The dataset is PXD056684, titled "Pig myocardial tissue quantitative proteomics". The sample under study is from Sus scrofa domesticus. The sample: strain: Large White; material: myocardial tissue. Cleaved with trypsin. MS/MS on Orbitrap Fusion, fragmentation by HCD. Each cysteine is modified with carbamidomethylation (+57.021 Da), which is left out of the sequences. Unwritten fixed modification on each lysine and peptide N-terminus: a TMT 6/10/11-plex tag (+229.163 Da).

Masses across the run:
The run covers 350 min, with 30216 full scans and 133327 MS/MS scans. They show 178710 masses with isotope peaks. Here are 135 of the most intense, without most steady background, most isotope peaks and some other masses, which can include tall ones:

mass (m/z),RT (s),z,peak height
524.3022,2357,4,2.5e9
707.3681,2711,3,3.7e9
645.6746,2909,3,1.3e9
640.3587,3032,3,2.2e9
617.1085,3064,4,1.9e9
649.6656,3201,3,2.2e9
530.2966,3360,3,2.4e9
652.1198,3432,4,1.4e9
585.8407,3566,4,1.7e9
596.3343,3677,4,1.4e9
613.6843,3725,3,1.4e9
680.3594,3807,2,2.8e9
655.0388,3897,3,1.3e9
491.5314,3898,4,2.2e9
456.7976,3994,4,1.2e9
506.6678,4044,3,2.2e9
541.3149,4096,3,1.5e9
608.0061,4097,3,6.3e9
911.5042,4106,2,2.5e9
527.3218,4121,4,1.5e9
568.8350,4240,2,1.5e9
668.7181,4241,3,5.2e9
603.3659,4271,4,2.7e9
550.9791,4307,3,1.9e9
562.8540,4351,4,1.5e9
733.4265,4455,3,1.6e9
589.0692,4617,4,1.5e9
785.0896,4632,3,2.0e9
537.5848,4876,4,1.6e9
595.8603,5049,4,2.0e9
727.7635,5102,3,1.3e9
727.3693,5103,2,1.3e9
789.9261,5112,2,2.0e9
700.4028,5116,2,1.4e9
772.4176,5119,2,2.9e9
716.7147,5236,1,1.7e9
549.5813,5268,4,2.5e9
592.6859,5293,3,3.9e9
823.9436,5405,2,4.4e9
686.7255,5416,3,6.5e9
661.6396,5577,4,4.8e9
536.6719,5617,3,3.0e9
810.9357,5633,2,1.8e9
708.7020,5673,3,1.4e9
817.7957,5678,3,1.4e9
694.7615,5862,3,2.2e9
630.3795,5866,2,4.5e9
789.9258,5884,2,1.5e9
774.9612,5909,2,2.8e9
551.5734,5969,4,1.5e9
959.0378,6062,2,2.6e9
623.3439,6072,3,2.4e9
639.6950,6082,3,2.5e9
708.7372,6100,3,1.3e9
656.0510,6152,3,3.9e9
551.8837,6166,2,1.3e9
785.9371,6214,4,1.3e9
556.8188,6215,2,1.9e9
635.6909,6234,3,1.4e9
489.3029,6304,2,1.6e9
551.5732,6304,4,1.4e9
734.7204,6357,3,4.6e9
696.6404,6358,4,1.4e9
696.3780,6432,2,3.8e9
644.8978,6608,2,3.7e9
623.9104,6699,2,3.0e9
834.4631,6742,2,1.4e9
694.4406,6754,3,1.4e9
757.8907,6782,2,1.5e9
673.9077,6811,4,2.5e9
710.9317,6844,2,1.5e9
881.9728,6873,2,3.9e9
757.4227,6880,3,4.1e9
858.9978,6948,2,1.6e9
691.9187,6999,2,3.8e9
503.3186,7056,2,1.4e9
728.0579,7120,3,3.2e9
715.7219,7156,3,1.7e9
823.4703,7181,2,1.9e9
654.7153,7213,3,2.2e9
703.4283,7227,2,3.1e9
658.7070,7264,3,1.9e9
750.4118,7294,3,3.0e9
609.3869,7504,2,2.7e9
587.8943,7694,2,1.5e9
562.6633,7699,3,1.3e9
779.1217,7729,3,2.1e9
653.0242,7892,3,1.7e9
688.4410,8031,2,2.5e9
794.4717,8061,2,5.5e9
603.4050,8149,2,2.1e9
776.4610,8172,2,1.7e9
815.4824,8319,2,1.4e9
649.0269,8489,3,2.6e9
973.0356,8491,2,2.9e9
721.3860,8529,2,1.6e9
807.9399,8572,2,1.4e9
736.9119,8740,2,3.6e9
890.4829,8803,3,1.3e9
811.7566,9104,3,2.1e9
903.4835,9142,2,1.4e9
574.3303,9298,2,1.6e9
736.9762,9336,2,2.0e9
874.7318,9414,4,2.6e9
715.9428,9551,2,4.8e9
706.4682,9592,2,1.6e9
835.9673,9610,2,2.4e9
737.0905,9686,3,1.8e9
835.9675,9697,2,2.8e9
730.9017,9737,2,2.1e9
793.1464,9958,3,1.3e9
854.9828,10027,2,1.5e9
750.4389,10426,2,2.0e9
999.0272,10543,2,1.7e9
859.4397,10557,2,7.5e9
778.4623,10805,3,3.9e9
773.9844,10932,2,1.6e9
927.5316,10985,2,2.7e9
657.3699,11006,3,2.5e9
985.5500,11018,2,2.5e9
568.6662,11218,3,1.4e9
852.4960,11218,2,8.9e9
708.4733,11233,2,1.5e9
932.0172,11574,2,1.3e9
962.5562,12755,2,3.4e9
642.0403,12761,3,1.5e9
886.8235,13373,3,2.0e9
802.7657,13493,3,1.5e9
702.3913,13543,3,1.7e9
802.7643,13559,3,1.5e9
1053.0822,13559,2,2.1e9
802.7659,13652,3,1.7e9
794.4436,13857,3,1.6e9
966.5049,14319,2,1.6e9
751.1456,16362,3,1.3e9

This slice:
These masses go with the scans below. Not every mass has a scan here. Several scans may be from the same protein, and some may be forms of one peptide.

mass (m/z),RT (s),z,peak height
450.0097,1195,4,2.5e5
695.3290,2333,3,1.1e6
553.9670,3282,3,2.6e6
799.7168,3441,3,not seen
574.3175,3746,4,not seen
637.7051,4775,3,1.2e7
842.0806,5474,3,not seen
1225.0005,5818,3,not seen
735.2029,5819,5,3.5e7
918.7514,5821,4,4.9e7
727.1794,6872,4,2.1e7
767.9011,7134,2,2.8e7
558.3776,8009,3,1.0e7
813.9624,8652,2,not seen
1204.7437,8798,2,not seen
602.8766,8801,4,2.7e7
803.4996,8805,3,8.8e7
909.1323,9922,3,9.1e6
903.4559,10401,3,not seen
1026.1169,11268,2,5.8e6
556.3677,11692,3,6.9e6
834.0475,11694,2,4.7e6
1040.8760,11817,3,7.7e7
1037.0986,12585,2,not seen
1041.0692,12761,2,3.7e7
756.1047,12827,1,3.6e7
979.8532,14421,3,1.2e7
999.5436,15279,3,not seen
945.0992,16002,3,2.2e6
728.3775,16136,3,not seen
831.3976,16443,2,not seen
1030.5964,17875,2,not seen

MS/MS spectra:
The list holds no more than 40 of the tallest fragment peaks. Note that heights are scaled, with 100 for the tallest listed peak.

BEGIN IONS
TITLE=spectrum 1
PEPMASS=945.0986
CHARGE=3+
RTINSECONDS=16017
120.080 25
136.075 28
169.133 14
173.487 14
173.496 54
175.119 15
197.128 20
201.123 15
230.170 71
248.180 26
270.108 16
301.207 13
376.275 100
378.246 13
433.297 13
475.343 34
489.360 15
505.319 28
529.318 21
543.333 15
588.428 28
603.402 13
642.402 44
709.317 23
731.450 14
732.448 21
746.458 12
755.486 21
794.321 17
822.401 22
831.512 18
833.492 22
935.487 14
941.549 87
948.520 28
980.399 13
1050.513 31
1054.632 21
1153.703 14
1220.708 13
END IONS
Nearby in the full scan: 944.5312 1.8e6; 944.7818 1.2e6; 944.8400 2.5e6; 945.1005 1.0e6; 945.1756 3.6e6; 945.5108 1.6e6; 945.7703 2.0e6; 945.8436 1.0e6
Fragment assignments:
y1	175.119
y7	794.321
y8	980.399
b4	709.317
b5	822.401
b6	935.487
b7	1050.513
immonium F	120.080
immonium Y	136.075
cleaved tag	230.170
Peptide matches:
- GDCFILDLGNDIYQWCGSNSNR, good, 90%
Apparently also in the isolation window: AVELLADIVQNCSLEDSQIEK/3 at m/z 944.84, with y1 376.275, y2 505.319, b3 529.318, b4 642.402, y4 746.458, b5 755.486, y5 833.492, b7 941.549, y6 948.520, b8 1054.632, b9 1153.703

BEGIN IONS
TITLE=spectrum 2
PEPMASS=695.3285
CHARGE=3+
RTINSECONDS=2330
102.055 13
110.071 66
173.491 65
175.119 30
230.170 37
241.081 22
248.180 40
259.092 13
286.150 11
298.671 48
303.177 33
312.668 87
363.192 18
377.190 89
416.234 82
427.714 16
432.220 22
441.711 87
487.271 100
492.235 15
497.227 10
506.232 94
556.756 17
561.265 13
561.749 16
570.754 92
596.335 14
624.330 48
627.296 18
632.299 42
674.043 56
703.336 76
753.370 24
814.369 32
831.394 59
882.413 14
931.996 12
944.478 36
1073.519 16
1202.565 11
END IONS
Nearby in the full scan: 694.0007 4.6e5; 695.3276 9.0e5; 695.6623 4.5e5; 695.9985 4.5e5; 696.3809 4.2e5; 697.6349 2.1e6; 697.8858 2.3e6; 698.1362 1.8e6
Fragment assignments:
y1	175.119
y2	303.177
y3	432.220
y4	561.265
y5	632.299
y6	703.336
y7	831.394
y8	944.478
y9	1073.519
y10	1202.565
b2	416.234
b3	487.271
b4	624.330
b4²⁺	312.668
b5	753.370
b5²⁺	377.190
b6	882.413
b6²⁺	441.711
b7²⁺	506.232
b8²⁺	570.754
b9²⁺	627.296
y2-NH3	286.150
y7-NH3	814.369
b7-H2O²⁺	497.227
b8-H2O²⁺	561.749
a4	596.335
int. EE-H2O	241.081
int. EE	259.092
immonium E	102.055
immonium H	110.071
cleaved tag	230.170
Peptide matches:
- ADAHEEEELQAAEEQR, firm, 99%

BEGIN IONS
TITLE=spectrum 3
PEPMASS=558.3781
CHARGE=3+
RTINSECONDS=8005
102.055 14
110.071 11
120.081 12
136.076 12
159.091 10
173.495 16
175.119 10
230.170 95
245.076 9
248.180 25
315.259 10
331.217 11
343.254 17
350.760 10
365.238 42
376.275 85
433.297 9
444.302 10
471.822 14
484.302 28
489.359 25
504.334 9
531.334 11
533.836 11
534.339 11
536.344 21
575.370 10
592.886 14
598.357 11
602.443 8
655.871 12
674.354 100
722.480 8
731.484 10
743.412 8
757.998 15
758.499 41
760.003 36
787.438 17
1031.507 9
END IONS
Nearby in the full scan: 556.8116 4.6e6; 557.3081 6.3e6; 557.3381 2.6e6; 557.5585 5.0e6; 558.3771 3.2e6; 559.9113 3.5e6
Fragment assignments:
y1	376.275
y2	489.359
y3	602.443
y4	731.484
b1	343.254
b2²⁺	350.760
b4²⁺	471.822
b5²⁺	536.344
b6²⁺	592.886
a1	315.259
immonium E	102.055
cleaved tag	230.170
Peptide matches:
- LKLEELIK, firm, 99%

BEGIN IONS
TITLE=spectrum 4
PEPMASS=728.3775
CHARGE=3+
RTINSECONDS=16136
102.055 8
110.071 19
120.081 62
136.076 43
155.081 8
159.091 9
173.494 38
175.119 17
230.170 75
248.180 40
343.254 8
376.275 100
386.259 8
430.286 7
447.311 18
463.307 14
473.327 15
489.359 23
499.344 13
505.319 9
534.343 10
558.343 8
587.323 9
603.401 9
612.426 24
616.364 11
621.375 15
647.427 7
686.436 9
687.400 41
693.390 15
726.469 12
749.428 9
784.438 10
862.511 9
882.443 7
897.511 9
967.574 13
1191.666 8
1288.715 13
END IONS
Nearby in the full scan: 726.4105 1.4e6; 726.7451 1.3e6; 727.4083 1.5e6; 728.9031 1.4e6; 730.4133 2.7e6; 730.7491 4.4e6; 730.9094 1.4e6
Fragment assignments: -
Peptide matches: unidentified

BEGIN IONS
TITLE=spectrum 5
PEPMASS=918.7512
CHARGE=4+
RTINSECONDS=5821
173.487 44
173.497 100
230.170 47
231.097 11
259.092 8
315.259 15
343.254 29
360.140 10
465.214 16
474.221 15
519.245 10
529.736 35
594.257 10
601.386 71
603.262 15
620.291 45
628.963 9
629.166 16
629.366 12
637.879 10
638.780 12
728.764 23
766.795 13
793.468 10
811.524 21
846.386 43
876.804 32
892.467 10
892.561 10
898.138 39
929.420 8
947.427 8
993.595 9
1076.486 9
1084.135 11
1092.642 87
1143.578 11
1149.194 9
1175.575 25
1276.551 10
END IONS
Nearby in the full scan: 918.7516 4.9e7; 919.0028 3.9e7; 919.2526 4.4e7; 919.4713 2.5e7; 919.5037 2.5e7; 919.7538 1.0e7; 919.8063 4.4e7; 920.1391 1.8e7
Fragment assignments:
y4	601.386
y6	811.524
y10²⁺	892.561
y12²⁺	993.595
y14²⁺	1092.642
y14³⁺	728.764
y15²⁺	1149.194
b2	519.245
b3	620.291
b5	846.386
b6	947.427
b7	1076.486
b9	1276.551
y14-NH3²⁺	1084.135
b6-H2O	929.420
int. ET	231.097
int. EE	259.092
int. ETE	360.140
cleaved tag	230.170
Peptide matches:
- ECTPETEEAVLPTSDEEKKPIPGAK, firm, 99%

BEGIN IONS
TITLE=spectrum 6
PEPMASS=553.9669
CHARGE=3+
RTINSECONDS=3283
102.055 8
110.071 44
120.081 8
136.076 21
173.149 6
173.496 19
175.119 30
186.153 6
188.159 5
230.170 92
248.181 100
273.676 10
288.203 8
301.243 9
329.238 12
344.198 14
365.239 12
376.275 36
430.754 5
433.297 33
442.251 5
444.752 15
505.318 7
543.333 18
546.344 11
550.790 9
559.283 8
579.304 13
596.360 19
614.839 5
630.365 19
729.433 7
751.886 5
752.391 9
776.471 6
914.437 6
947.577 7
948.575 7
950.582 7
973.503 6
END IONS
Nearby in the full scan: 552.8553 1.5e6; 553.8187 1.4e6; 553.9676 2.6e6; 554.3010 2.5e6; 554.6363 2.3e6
Fragment assignments:
y1	175.119
y5²⁺	344.198
y9²⁺	559.283
b1	329.238
b3	543.333
b4	630.365
b5	729.433
b7	973.503
y3-NH3	442.251
y7-NH3	914.437
a1	301.243
immonium E	102.055
cleaved tag	230.170
Peptide matches:
- VVDSVEDEVQRR, firm, 99%

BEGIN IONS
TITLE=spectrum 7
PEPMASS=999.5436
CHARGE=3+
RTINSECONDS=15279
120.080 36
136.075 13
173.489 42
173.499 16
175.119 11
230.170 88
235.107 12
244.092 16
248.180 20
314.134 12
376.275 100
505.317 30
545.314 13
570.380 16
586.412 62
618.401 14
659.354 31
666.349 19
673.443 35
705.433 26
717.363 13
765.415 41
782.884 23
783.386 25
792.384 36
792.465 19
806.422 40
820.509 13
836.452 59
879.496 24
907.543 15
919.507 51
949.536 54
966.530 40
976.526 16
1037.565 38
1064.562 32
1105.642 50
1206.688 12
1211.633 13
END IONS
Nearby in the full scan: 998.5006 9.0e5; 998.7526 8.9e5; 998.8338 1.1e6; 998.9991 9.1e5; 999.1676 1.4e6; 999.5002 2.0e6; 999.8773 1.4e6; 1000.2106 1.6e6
Fragment assignments:
y1	376.275
y3	586.412
y4	673.443
y5	820.509
y6	907.543
y8	1105.642
y9	1206.688
b3	545.314
b4	659.354
b5	806.422
b6	919.507
b7	976.526
immonium F	120.080
cleaved tag	230.170
Peptide matches:
- ESVNFLGSQQNMLLTPTSFSPLK, firm, 99%

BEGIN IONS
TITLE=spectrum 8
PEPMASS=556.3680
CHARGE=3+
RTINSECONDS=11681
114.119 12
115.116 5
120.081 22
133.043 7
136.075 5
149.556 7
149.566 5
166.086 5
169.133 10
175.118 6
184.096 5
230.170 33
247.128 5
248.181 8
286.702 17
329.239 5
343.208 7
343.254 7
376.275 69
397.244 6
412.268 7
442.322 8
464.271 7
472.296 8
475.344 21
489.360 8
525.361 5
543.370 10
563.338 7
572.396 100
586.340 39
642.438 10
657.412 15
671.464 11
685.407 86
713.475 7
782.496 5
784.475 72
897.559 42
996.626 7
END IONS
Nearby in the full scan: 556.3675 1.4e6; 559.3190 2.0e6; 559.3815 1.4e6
Fragment assignments:
y1	376.275
y2	475.344
y3	572.396
y3²⁺	286.702
y4	671.464
b1	343.254
b2	472.296
b3	586.340
b4	685.407
b5	784.475
b6	897.559
b7	996.626
a4	657.412
cleaved tag	230.170
Peptide matches:
- IENVVLVVPVK, firm, 99%

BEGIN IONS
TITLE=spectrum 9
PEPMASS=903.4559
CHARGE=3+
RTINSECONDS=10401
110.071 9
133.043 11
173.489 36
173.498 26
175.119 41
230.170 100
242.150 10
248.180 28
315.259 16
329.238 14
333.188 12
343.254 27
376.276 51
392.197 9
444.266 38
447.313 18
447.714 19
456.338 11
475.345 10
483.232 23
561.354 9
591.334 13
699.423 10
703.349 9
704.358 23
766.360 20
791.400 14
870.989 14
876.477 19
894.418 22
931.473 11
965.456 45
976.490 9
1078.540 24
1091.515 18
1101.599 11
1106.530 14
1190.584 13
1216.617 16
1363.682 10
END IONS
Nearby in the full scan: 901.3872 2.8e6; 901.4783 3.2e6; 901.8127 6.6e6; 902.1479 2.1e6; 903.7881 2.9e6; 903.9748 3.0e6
Fragment assignments:
y1	376.276
y2	447.313
y3	561.354
y7	976.490
y8	1091.515
y9	1190.584
b4	766.360
b5	894.418
b6	965.456
b7	1078.540
cleaved tag	230.170
Peptide matches:
- Q[Ammonia-loss]FYDQALQQAIVDDDANNAK, tentative, 55%
- QFYDQ[Ammonia-loss]ALQQAIVDDDANNAK, speculative, 15%

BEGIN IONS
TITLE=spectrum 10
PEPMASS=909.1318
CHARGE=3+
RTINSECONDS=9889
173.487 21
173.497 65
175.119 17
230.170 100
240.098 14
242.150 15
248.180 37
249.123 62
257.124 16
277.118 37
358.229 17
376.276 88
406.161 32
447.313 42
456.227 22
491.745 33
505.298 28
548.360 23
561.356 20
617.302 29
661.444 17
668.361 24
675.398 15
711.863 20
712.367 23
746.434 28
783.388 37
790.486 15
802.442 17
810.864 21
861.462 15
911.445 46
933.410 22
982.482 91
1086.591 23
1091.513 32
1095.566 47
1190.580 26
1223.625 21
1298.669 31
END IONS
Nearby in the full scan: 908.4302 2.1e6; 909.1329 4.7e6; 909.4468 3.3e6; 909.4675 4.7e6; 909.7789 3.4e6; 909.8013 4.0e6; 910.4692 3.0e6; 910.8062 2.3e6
Fragment assignments:
y1	376.276
y2	447.313
y3	561.356
y4	675.398
y5	746.434
y6	861.462
y8	1091.513
y9	1190.580
b1	358.229
b2	505.298
b3	668.361
b4	783.388
b5	911.445
b6	982.482
b7	1095.566
b8	1223.625
int. LQ	242.150
int. QQ	257.124
cleaved tag	230.170
Peptide matches:
- QFYDQALQQAIVDDDANNAK, firm, 99%

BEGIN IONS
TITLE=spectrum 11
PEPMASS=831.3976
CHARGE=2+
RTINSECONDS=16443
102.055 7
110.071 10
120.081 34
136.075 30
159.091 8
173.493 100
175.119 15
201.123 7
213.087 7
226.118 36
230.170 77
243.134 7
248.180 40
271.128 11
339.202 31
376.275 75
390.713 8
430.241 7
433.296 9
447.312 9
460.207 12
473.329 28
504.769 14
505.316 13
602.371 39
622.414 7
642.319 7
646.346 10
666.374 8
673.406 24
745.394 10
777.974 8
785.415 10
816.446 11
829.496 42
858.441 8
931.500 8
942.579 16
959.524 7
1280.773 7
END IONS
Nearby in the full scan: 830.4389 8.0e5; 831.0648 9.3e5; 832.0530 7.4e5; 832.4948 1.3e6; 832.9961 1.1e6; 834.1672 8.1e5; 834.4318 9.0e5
Fragment assignments: -
Peptide matches: not identified

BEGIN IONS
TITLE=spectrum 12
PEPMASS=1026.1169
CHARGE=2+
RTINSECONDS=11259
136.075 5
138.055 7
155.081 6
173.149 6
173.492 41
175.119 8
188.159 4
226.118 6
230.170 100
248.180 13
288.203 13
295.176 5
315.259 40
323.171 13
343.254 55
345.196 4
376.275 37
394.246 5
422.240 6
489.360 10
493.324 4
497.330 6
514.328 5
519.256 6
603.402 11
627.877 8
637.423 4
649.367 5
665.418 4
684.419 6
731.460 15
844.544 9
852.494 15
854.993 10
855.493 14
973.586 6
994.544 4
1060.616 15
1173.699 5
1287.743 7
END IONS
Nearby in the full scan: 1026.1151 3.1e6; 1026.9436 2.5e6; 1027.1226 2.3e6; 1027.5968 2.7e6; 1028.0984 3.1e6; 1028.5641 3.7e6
Fragment assignments:
y1	376.275
y2	489.360
y3	603.402
y4	731.460
y5	844.544
y6	973.586
y7	1060.616
y8	1173.699
y9	1287.743
y14²⁺	854.993
b1	343.254
b3	497.330
b5	665.418
a1	315.259
a5	637.423
int. PG	155.081
int. GPA	226.118
int. PGPA	323.171
int. PGPAV	422.240
cleaved tag	230.170
y14²⁺ 13C	855.493
Peptide matches:
- LPGPAVNLSEIQNIK, firm, 99%

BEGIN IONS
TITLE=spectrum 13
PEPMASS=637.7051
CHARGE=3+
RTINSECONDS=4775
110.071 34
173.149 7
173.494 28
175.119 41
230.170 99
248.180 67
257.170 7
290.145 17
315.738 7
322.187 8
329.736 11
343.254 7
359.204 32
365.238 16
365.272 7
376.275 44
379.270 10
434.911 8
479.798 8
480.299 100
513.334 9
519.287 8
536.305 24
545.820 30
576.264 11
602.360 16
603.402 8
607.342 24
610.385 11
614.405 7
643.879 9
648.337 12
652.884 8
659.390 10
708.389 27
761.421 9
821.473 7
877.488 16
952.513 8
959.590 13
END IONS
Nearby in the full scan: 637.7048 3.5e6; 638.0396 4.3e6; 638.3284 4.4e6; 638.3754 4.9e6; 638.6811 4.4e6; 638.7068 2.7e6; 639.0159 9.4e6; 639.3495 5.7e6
Fragment assignments:
y1	376.275
y2	536.305
y3	607.342
y4	708.389
y5	821.473
y6	952.513
b2²⁺	329.736
b3²⁺	379.270
b5	959.590
b5²⁺	480.299
b6²⁺	545.820
b7²⁺	602.360
b8²⁺	652.884
b8-H2O²⁺	643.879
cleaved tag	230.170
Peptide matches:
- KAVSDMLTACK, firm, 99%

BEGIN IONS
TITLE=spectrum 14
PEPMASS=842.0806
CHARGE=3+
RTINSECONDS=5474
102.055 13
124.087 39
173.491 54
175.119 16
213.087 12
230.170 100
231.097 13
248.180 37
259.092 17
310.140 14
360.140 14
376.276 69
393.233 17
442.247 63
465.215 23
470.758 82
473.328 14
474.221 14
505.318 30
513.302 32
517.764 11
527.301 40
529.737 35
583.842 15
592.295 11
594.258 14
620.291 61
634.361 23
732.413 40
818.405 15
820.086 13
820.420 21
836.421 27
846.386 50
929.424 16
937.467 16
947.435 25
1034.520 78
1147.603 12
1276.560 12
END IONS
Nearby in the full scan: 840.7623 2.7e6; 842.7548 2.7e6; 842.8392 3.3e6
Fragment assignments:
y1	376.276
y2	505.318
y3	634.361
y5	836.421
y6	937.467
y7	1034.520
y7²⁺	517.764
y8	1147.603
b3	620.291
b5	846.386
b6	947.435
b9	1276.560
y5-H2O	818.405
b6-H2O	929.424
a3	592.295
int. ETE	360.140
immonium E	102.055
cleaved tag	230.170
Peptide matches:
- ECTPETEEAVLPTSDEEK selected as M+2, firm, 99%

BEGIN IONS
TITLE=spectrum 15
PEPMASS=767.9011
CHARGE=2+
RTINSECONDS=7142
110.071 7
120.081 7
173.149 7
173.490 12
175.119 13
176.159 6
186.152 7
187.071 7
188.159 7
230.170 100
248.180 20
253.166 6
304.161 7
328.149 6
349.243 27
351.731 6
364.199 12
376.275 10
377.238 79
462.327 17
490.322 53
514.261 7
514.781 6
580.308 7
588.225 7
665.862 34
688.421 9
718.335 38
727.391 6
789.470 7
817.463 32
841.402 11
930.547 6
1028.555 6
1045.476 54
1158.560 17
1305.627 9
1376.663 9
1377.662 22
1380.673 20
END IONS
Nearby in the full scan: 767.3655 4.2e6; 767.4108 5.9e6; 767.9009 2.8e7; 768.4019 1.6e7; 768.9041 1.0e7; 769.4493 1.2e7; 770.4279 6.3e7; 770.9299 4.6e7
Fragment assignments:
y6	718.335
y9	1045.476
y10	1158.560
b1	377.238
b2	490.322
b4	688.421
b5	817.463
b6	930.547
b9²⁺	665.862
y2-H2O	187.071
y5-NH3	588.225
a1	349.243
a2	462.327
a5	789.470
int. PTE	328.149
int. LRED	514.261
immonium F	120.081
cleaved tag	230.170
Peptide matches:
- FLPTELREDEG, firm, 99%

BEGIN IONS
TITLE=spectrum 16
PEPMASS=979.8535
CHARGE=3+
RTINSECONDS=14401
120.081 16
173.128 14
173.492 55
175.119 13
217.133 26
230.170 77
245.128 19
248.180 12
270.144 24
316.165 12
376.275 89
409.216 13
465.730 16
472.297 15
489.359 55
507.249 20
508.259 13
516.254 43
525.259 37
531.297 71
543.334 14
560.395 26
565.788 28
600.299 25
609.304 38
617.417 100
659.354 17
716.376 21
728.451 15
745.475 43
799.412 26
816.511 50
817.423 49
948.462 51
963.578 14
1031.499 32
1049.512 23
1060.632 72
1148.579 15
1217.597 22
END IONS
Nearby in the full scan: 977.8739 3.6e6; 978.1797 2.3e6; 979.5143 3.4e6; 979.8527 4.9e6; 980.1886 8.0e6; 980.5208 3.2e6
Fragment assignments:
y1	376.275
y2	489.359
y3	560.395
y4	617.417
y5	745.475
y6	816.511
y7	963.578
y8	1060.632
b3	531.297
b5	659.354
b6	716.376
b7	817.423
b8	948.462
b9	1049.512
b10	1148.579
y5-NH3	728.451
b7-H2O	799.412
b9-H2O	1031.499
b11-H2O	1217.597
int. PF-CO	217.133
int. PF	245.128
int. PFA	316.165
immonium F	120.081
cleaved tag	230.170
Peptide matches:
- VSN[Deamidated]GAGTMTVSLVADENPFAQGALK selected as M+1, good, 90%

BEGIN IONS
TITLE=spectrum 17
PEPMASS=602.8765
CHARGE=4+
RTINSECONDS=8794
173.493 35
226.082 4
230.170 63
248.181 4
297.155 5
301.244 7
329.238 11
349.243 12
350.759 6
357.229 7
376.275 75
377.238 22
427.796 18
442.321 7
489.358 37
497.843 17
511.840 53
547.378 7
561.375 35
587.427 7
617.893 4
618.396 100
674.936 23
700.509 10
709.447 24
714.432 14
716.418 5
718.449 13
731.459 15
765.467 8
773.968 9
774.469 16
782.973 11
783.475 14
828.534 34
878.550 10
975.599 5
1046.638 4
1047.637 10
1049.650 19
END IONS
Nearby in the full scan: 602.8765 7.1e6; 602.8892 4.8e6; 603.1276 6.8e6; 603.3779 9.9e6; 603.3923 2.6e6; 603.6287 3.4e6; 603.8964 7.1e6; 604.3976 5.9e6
Against scan 12, this peptide measures about 357.26 Da heavier. Recurring here: that scan's y1, y2 and y4. Moved by the same mass: that scan's b1 to 700.509 (b2 here).
Fragment assignments:
y1	376.275
y2	489.358
y4	731.459
b1	587.427
b2	700.509
b2²⁺	350.759
b4²⁺	427.796
b6²⁺	511.840
b7²⁺	561.375
b8²⁺	618.396
b9²⁺	674.936
b10²⁺	718.449
b11²⁺	782.973
y4-NH3	714.432
b10-H2O²⁺	709.447
b11-H2O²⁺	773.968
b11-NH3²⁺	774.469
cleaved tag	230.170
b11²⁺ 13C	783.475
Peptide matches:
- KLPGPAVNLSEIQNIK, firm, 99%

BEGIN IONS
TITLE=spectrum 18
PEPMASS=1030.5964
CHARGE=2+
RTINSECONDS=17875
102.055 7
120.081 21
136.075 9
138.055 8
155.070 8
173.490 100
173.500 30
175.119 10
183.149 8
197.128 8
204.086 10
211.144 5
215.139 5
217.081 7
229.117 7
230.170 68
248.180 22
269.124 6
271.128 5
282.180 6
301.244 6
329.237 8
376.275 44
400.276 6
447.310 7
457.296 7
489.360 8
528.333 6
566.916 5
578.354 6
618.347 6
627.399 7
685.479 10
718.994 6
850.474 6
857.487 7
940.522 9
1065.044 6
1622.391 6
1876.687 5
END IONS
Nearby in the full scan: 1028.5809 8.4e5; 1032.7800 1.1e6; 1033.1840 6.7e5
Fragment assignments:
y1	376.275
y3	578.354
b1	329.237
b2	400.276
b3	457.296
b4	528.333
b5	627.399
b7	857.487
a1	301.244
immonium E	102.055
cleaved tag	230.170
Peptide matches:
- VAGAVTELIQAAEAMK, firm, 99%

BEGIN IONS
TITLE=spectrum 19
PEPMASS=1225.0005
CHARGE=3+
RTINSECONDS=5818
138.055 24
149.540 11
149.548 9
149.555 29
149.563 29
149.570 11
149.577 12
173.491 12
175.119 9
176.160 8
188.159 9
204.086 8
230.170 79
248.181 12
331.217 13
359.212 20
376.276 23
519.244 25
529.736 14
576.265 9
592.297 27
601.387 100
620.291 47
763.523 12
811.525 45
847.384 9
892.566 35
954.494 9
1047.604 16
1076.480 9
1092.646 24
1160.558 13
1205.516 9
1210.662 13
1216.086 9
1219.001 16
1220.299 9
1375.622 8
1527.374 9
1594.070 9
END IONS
Fragment assignments:
y1	376.276
y4	601.387
y6	811.525
y8²⁺	763.523
y10²⁺	892.566
y14²⁺	1092.646
b1	359.212
b2	519.244
b3	620.291
b7	1076.480
b8	1205.516
b10	1375.622
a1	331.217
a3	592.297
parent-NH3³⁺	1219.001
cleaved tag	230.170
Peptide matches:
- ECTPETEEAVLPTSDEEKKPIPGAK selected as M+1, firm, 99%

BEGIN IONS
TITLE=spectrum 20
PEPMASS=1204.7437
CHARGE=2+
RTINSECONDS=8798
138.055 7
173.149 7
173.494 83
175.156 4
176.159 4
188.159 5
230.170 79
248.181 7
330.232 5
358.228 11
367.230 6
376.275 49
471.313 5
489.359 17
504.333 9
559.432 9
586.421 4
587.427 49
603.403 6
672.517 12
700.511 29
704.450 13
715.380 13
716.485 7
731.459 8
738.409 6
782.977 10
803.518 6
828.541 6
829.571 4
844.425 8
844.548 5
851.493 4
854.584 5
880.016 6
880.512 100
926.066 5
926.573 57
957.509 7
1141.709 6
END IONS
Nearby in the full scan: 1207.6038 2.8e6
Same neutral mass as scan 17, in a different charge state and at about the same time. Recurring here: scan 17's b1, b2, b11²⁺, y1, y2 and y4.
Fragment assignments:
y1	376.275
y2	489.359
y3	603.403
y4	731.459
y5	844.548
b1	587.427
b2	700.511
b4	854.584
b11²⁺	782.977
a1	559.432
a2	672.517
cleaved tag	230.170
Peptide matches:
- KLPGPAVNLSEIQNIK, firm, 99%

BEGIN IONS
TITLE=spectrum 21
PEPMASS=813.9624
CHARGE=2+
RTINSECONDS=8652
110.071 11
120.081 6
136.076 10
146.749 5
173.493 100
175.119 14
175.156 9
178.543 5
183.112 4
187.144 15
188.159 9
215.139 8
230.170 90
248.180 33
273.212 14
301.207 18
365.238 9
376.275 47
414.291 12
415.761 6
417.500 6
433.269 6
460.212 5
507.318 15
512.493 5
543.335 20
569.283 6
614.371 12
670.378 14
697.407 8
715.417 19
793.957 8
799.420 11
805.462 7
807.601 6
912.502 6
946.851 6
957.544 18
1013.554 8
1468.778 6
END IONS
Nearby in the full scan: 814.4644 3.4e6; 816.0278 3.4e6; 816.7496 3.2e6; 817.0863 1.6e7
Fragment assignments:
y1	376.275
y2	507.318
y3	670.378
y4	799.420
y5	912.502
y6	1013.554
b1	301.207
b2	414.291
b3	543.335
b4	614.371
b5	715.417
b7	957.544
b5-H2O	697.407
a1	273.212
immonium Y	136.076
cleaved tag	230.170
Peptide matches:
- ALEATIEYMK, firm, 99%

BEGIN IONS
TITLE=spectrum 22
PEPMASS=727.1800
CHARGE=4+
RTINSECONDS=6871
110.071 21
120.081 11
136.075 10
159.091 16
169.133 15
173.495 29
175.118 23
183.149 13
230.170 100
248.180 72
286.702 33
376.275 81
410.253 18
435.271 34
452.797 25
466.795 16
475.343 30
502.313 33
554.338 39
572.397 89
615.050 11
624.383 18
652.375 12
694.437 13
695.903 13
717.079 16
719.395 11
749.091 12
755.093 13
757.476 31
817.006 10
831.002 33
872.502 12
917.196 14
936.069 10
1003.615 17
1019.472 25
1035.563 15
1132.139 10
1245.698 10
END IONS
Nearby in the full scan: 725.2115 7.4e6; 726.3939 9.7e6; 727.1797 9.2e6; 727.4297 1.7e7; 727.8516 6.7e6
Fragment assignments: -
Peptide matches: not identified

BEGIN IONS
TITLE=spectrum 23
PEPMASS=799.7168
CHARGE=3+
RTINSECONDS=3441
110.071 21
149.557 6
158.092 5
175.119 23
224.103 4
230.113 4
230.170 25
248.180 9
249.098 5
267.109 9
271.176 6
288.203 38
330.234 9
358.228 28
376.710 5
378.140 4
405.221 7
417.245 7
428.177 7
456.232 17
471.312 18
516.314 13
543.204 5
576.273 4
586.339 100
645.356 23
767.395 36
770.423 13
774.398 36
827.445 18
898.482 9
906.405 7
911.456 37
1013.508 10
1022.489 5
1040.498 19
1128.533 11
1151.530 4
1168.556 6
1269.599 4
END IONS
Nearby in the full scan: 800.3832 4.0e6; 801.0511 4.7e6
Fragment assignments:
y1	175.119
y2	288.203
y3	417.245
y4	516.314
y5	645.356
y6	774.398
y7	911.456
y7²⁺	456.232
y8	1040.498
y9	1168.556
y10	1269.599
y16²⁺	906.405
b1	358.228
b2	471.312
b3	586.339
b5	770.423
b6	827.445
b7	898.482
b8	1013.508
b9	1128.533
y1-NH3	158.092
y2-NH3	271.176
y8-H2O	1022.489
y9-NH3	1151.530
y9-NH3²⁺	576.273
a1	330.234
int. TQ	230.113
int. EH-H2O	249.098
int. EH	267.109
int. PSGAD	428.177
int. PSGADD	543.204
immonium H	110.071
cleaved tag	230.170
Peptide matches:
- QIDPSGADDTQEHEEVELR, firm, 99%

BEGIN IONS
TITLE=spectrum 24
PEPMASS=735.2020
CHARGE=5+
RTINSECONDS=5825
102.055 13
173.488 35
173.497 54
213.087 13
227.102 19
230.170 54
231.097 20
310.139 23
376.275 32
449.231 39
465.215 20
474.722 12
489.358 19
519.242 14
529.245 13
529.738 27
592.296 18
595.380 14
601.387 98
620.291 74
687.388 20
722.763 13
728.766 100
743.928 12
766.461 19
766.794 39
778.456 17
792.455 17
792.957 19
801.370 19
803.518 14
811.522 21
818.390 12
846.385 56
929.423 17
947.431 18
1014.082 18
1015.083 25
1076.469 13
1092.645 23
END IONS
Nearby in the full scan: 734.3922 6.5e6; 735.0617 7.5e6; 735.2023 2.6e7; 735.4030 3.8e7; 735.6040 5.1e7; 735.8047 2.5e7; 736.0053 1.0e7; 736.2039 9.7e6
The same neutral mass as scan 5, at another charge and at about the same time. Shared peaks include scan 5's b3, b5, b6, b7, y4, y6, y14²⁺ and y14³⁺.
Fragment assignments:
y1	376.275
y4	601.387
y6	811.522
y10³⁺	595.380
y14²⁺	1092.645
y14³⁺	728.766
y15³⁺	766.461
b2	519.242
b3	620.291
b5	846.385
b6	947.431
b7	1076.469
b6-H2O	929.423
a3	592.296
a5	818.390
int. ET-H2O	213.087
int. PE	227.102
int. ET	231.097
immonium E	102.055
cleaved tag	230.170
y15³⁺ 13C	766.794
Peptide matches:
- ECTPETEEAVLPTSDEEKKPIPGAK, good, 90%

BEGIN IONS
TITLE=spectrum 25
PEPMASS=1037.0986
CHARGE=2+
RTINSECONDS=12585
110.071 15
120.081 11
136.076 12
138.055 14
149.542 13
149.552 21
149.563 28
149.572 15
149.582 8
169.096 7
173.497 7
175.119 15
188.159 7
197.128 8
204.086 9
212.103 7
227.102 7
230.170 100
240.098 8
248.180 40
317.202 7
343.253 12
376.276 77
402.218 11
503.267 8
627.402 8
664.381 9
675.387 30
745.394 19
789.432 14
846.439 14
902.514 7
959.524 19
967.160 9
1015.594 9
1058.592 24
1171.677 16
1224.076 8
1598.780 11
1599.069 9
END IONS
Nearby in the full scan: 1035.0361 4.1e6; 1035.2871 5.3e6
Fragment assignments:
y1	376.276
y4	675.387
y5	789.432
y6	902.514
y7	1015.594
b2	402.218
b3	503.267
b5	745.394
b6	846.439
b7	959.524
b8	1058.592
b9	1171.677
cleaved tag	230.170
Peptide matches:
- GDTLETLVLLNPSDK, firm, 99%

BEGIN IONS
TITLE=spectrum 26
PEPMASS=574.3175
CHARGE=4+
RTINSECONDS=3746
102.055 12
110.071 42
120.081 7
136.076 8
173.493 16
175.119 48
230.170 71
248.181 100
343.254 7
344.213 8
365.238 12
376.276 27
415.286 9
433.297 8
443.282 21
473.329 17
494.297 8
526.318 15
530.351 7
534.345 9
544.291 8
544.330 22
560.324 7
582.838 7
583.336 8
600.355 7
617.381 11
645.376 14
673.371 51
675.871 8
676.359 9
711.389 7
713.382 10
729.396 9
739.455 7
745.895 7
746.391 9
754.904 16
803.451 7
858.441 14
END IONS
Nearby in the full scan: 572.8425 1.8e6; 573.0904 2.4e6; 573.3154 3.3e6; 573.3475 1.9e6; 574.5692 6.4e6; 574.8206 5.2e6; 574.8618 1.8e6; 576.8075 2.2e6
Fragment assignments:
y1	175.119
y7²⁺	582.838
y9²⁺	675.871
y10²⁺	711.389
y11²⁺	754.904
b2	344.213
b3	443.282
b4	544.330
b5	673.371
y11-H2O²⁺	745.895
y11-NH3²⁺	746.391
b4-H2O	526.318
a3	415.286
a5	645.376
immonium E	102.055
immonium F	120.081
cleaved tag	230.170
y7²⁺ 13C	583.336
Peptide matches:
- GGVTEISAADKAEEFRR, firm, 99%

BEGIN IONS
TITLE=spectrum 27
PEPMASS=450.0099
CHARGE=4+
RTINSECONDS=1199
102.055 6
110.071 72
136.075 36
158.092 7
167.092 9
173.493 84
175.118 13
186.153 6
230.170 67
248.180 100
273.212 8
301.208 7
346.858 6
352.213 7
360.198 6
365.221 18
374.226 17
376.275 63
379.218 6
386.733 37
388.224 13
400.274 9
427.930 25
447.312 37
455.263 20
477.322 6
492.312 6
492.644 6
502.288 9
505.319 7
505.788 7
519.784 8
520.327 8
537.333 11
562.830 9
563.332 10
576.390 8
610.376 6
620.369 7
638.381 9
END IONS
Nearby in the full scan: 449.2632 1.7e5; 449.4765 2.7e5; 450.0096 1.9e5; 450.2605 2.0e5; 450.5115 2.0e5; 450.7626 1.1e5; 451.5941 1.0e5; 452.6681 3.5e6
Fragment assignments:
y1	376.275
y2	447.312
y3	610.376
b1	301.208
b2	400.274
b3	537.333
b4	638.381
b5²⁺	388.224
b4-H2O	620.369
b5-H2O²⁺	379.218
a1	273.212
immonium H	110.071
immonium Y	136.075
cleaved tag	230.170
Peptide matches:
- AVHTHINQGYAK, firm, 99%

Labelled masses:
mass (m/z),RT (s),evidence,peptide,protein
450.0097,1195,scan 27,AVHTHINQGYAK,NIPSNAP domain-containing protein (A0A4X1VE49)
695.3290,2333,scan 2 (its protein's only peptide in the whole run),ADAHEEEELQAAEEQR,CCDC93 (rests on one peptide)
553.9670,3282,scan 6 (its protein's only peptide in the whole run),VVDSVEDEVQRR,FARSA (rests on one peptide)
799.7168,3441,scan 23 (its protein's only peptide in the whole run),QIDPSGADDTQEHEEVELR,Ankyrin-1 (A0A8D1ILY2) (rests on one peptide)
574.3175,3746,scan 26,GGVTEISAADKAEEFRR,XPNPEP1
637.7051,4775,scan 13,KAVSDMLTACK,TLN2
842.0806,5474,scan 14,ECTPETEEAVLPTSDEEK selected as M+2,SMPX
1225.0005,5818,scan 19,ECTPETEEAVLPTSDEEKKPIPGAK selected as M+1,SMPX
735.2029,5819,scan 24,ECTPETEEAVLPTSDEEKKPIPGAK,SMPX
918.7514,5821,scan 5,ECTPETEEAVLPTSDEEKKPIPGAK,SMPX
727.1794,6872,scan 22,unassigned,-
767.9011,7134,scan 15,FLPTELREDEG,TLN2
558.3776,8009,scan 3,LKLEELIK,Transmembrane protein 120A isoform 1 (A0A480YVH6)
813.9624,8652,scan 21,ALEATIEYMK,TLN2
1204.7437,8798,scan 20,KLPGPAVNLSEIQNIK,SMPX
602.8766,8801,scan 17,KLPGPAVNLSEIQNIK,SMPX
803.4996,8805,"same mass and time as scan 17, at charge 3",KLPGPAVNLSEIQNIK,SMPX
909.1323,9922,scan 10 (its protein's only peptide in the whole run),QFYDQALQQAIVDDDANNAK,CD81 (rests on one peptide)
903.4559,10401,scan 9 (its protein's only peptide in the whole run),Q[Ammonia-loss]FYDQALQQAIVDDDANNAK (uncertain),"CD81, if the peptide is right (rests on one peptide)"
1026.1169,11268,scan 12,LPGPAVNLSEIQNIK,SMPX
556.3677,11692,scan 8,IENVVLVVPVK,XPNPEP1
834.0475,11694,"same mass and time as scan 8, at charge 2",IENVVLVVPVK,XPNPEP1
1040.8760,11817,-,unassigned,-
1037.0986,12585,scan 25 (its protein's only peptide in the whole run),GDTLETLVLLNPSDK,Microtubule-associated protein 1S (A0A8D1NQA4) (rests on one peptide)
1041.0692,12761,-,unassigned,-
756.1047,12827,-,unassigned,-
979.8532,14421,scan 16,VSN[Deamidated]GAGTMTVSLVADENPFAQGALK selected as M+1,GSN
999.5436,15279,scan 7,ESVNFLGSQQNMLLTPTSFSPLK,NIPSNAP domain-containing protein (A0A4X1VE49)
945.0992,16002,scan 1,GDCFILDLGNDIYQWCGSNSNR,GSN
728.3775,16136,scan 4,unassigned,-
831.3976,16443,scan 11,unassigned,-
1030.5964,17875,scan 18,VAGAVTELIQAAEAMK,TLN2

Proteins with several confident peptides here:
- Scans 1 and 16: 2 peptides of Gelsolin (GSN, P20305). These scans cover residues 203-224 and 293-317 of its 772 residues.
- Scans 5, 12, 14, 17, 19, 20 and 24: 4 peptides of Small muscular protein (SMPX, Q0MUU2). These scans cover residues 35-75 of its 86 residues.
- Scans 7 and 27: 2 peptides of NIPSNAP domain-containing protein (LOC100739365, A0A4X1VE49). These scans cover residues 168-179 and 235-257 of its 257 residues.
- Scans 8 and 26: 2 peptides of Xaa-Pro aminopeptidase 1 (XPNPEP1, A0A8D1QA70). These scans cover residues 398-414 and 583-593 of its 670 residues.
- Scans 13, 15, 18 and 21: 4 peptides of Talin 2 (TLN2, A0A8D1AWZ4). These scans cover residues 2146-2155, 2211-2221, 2277-2292 and 2532-2542 of its 2542 residues.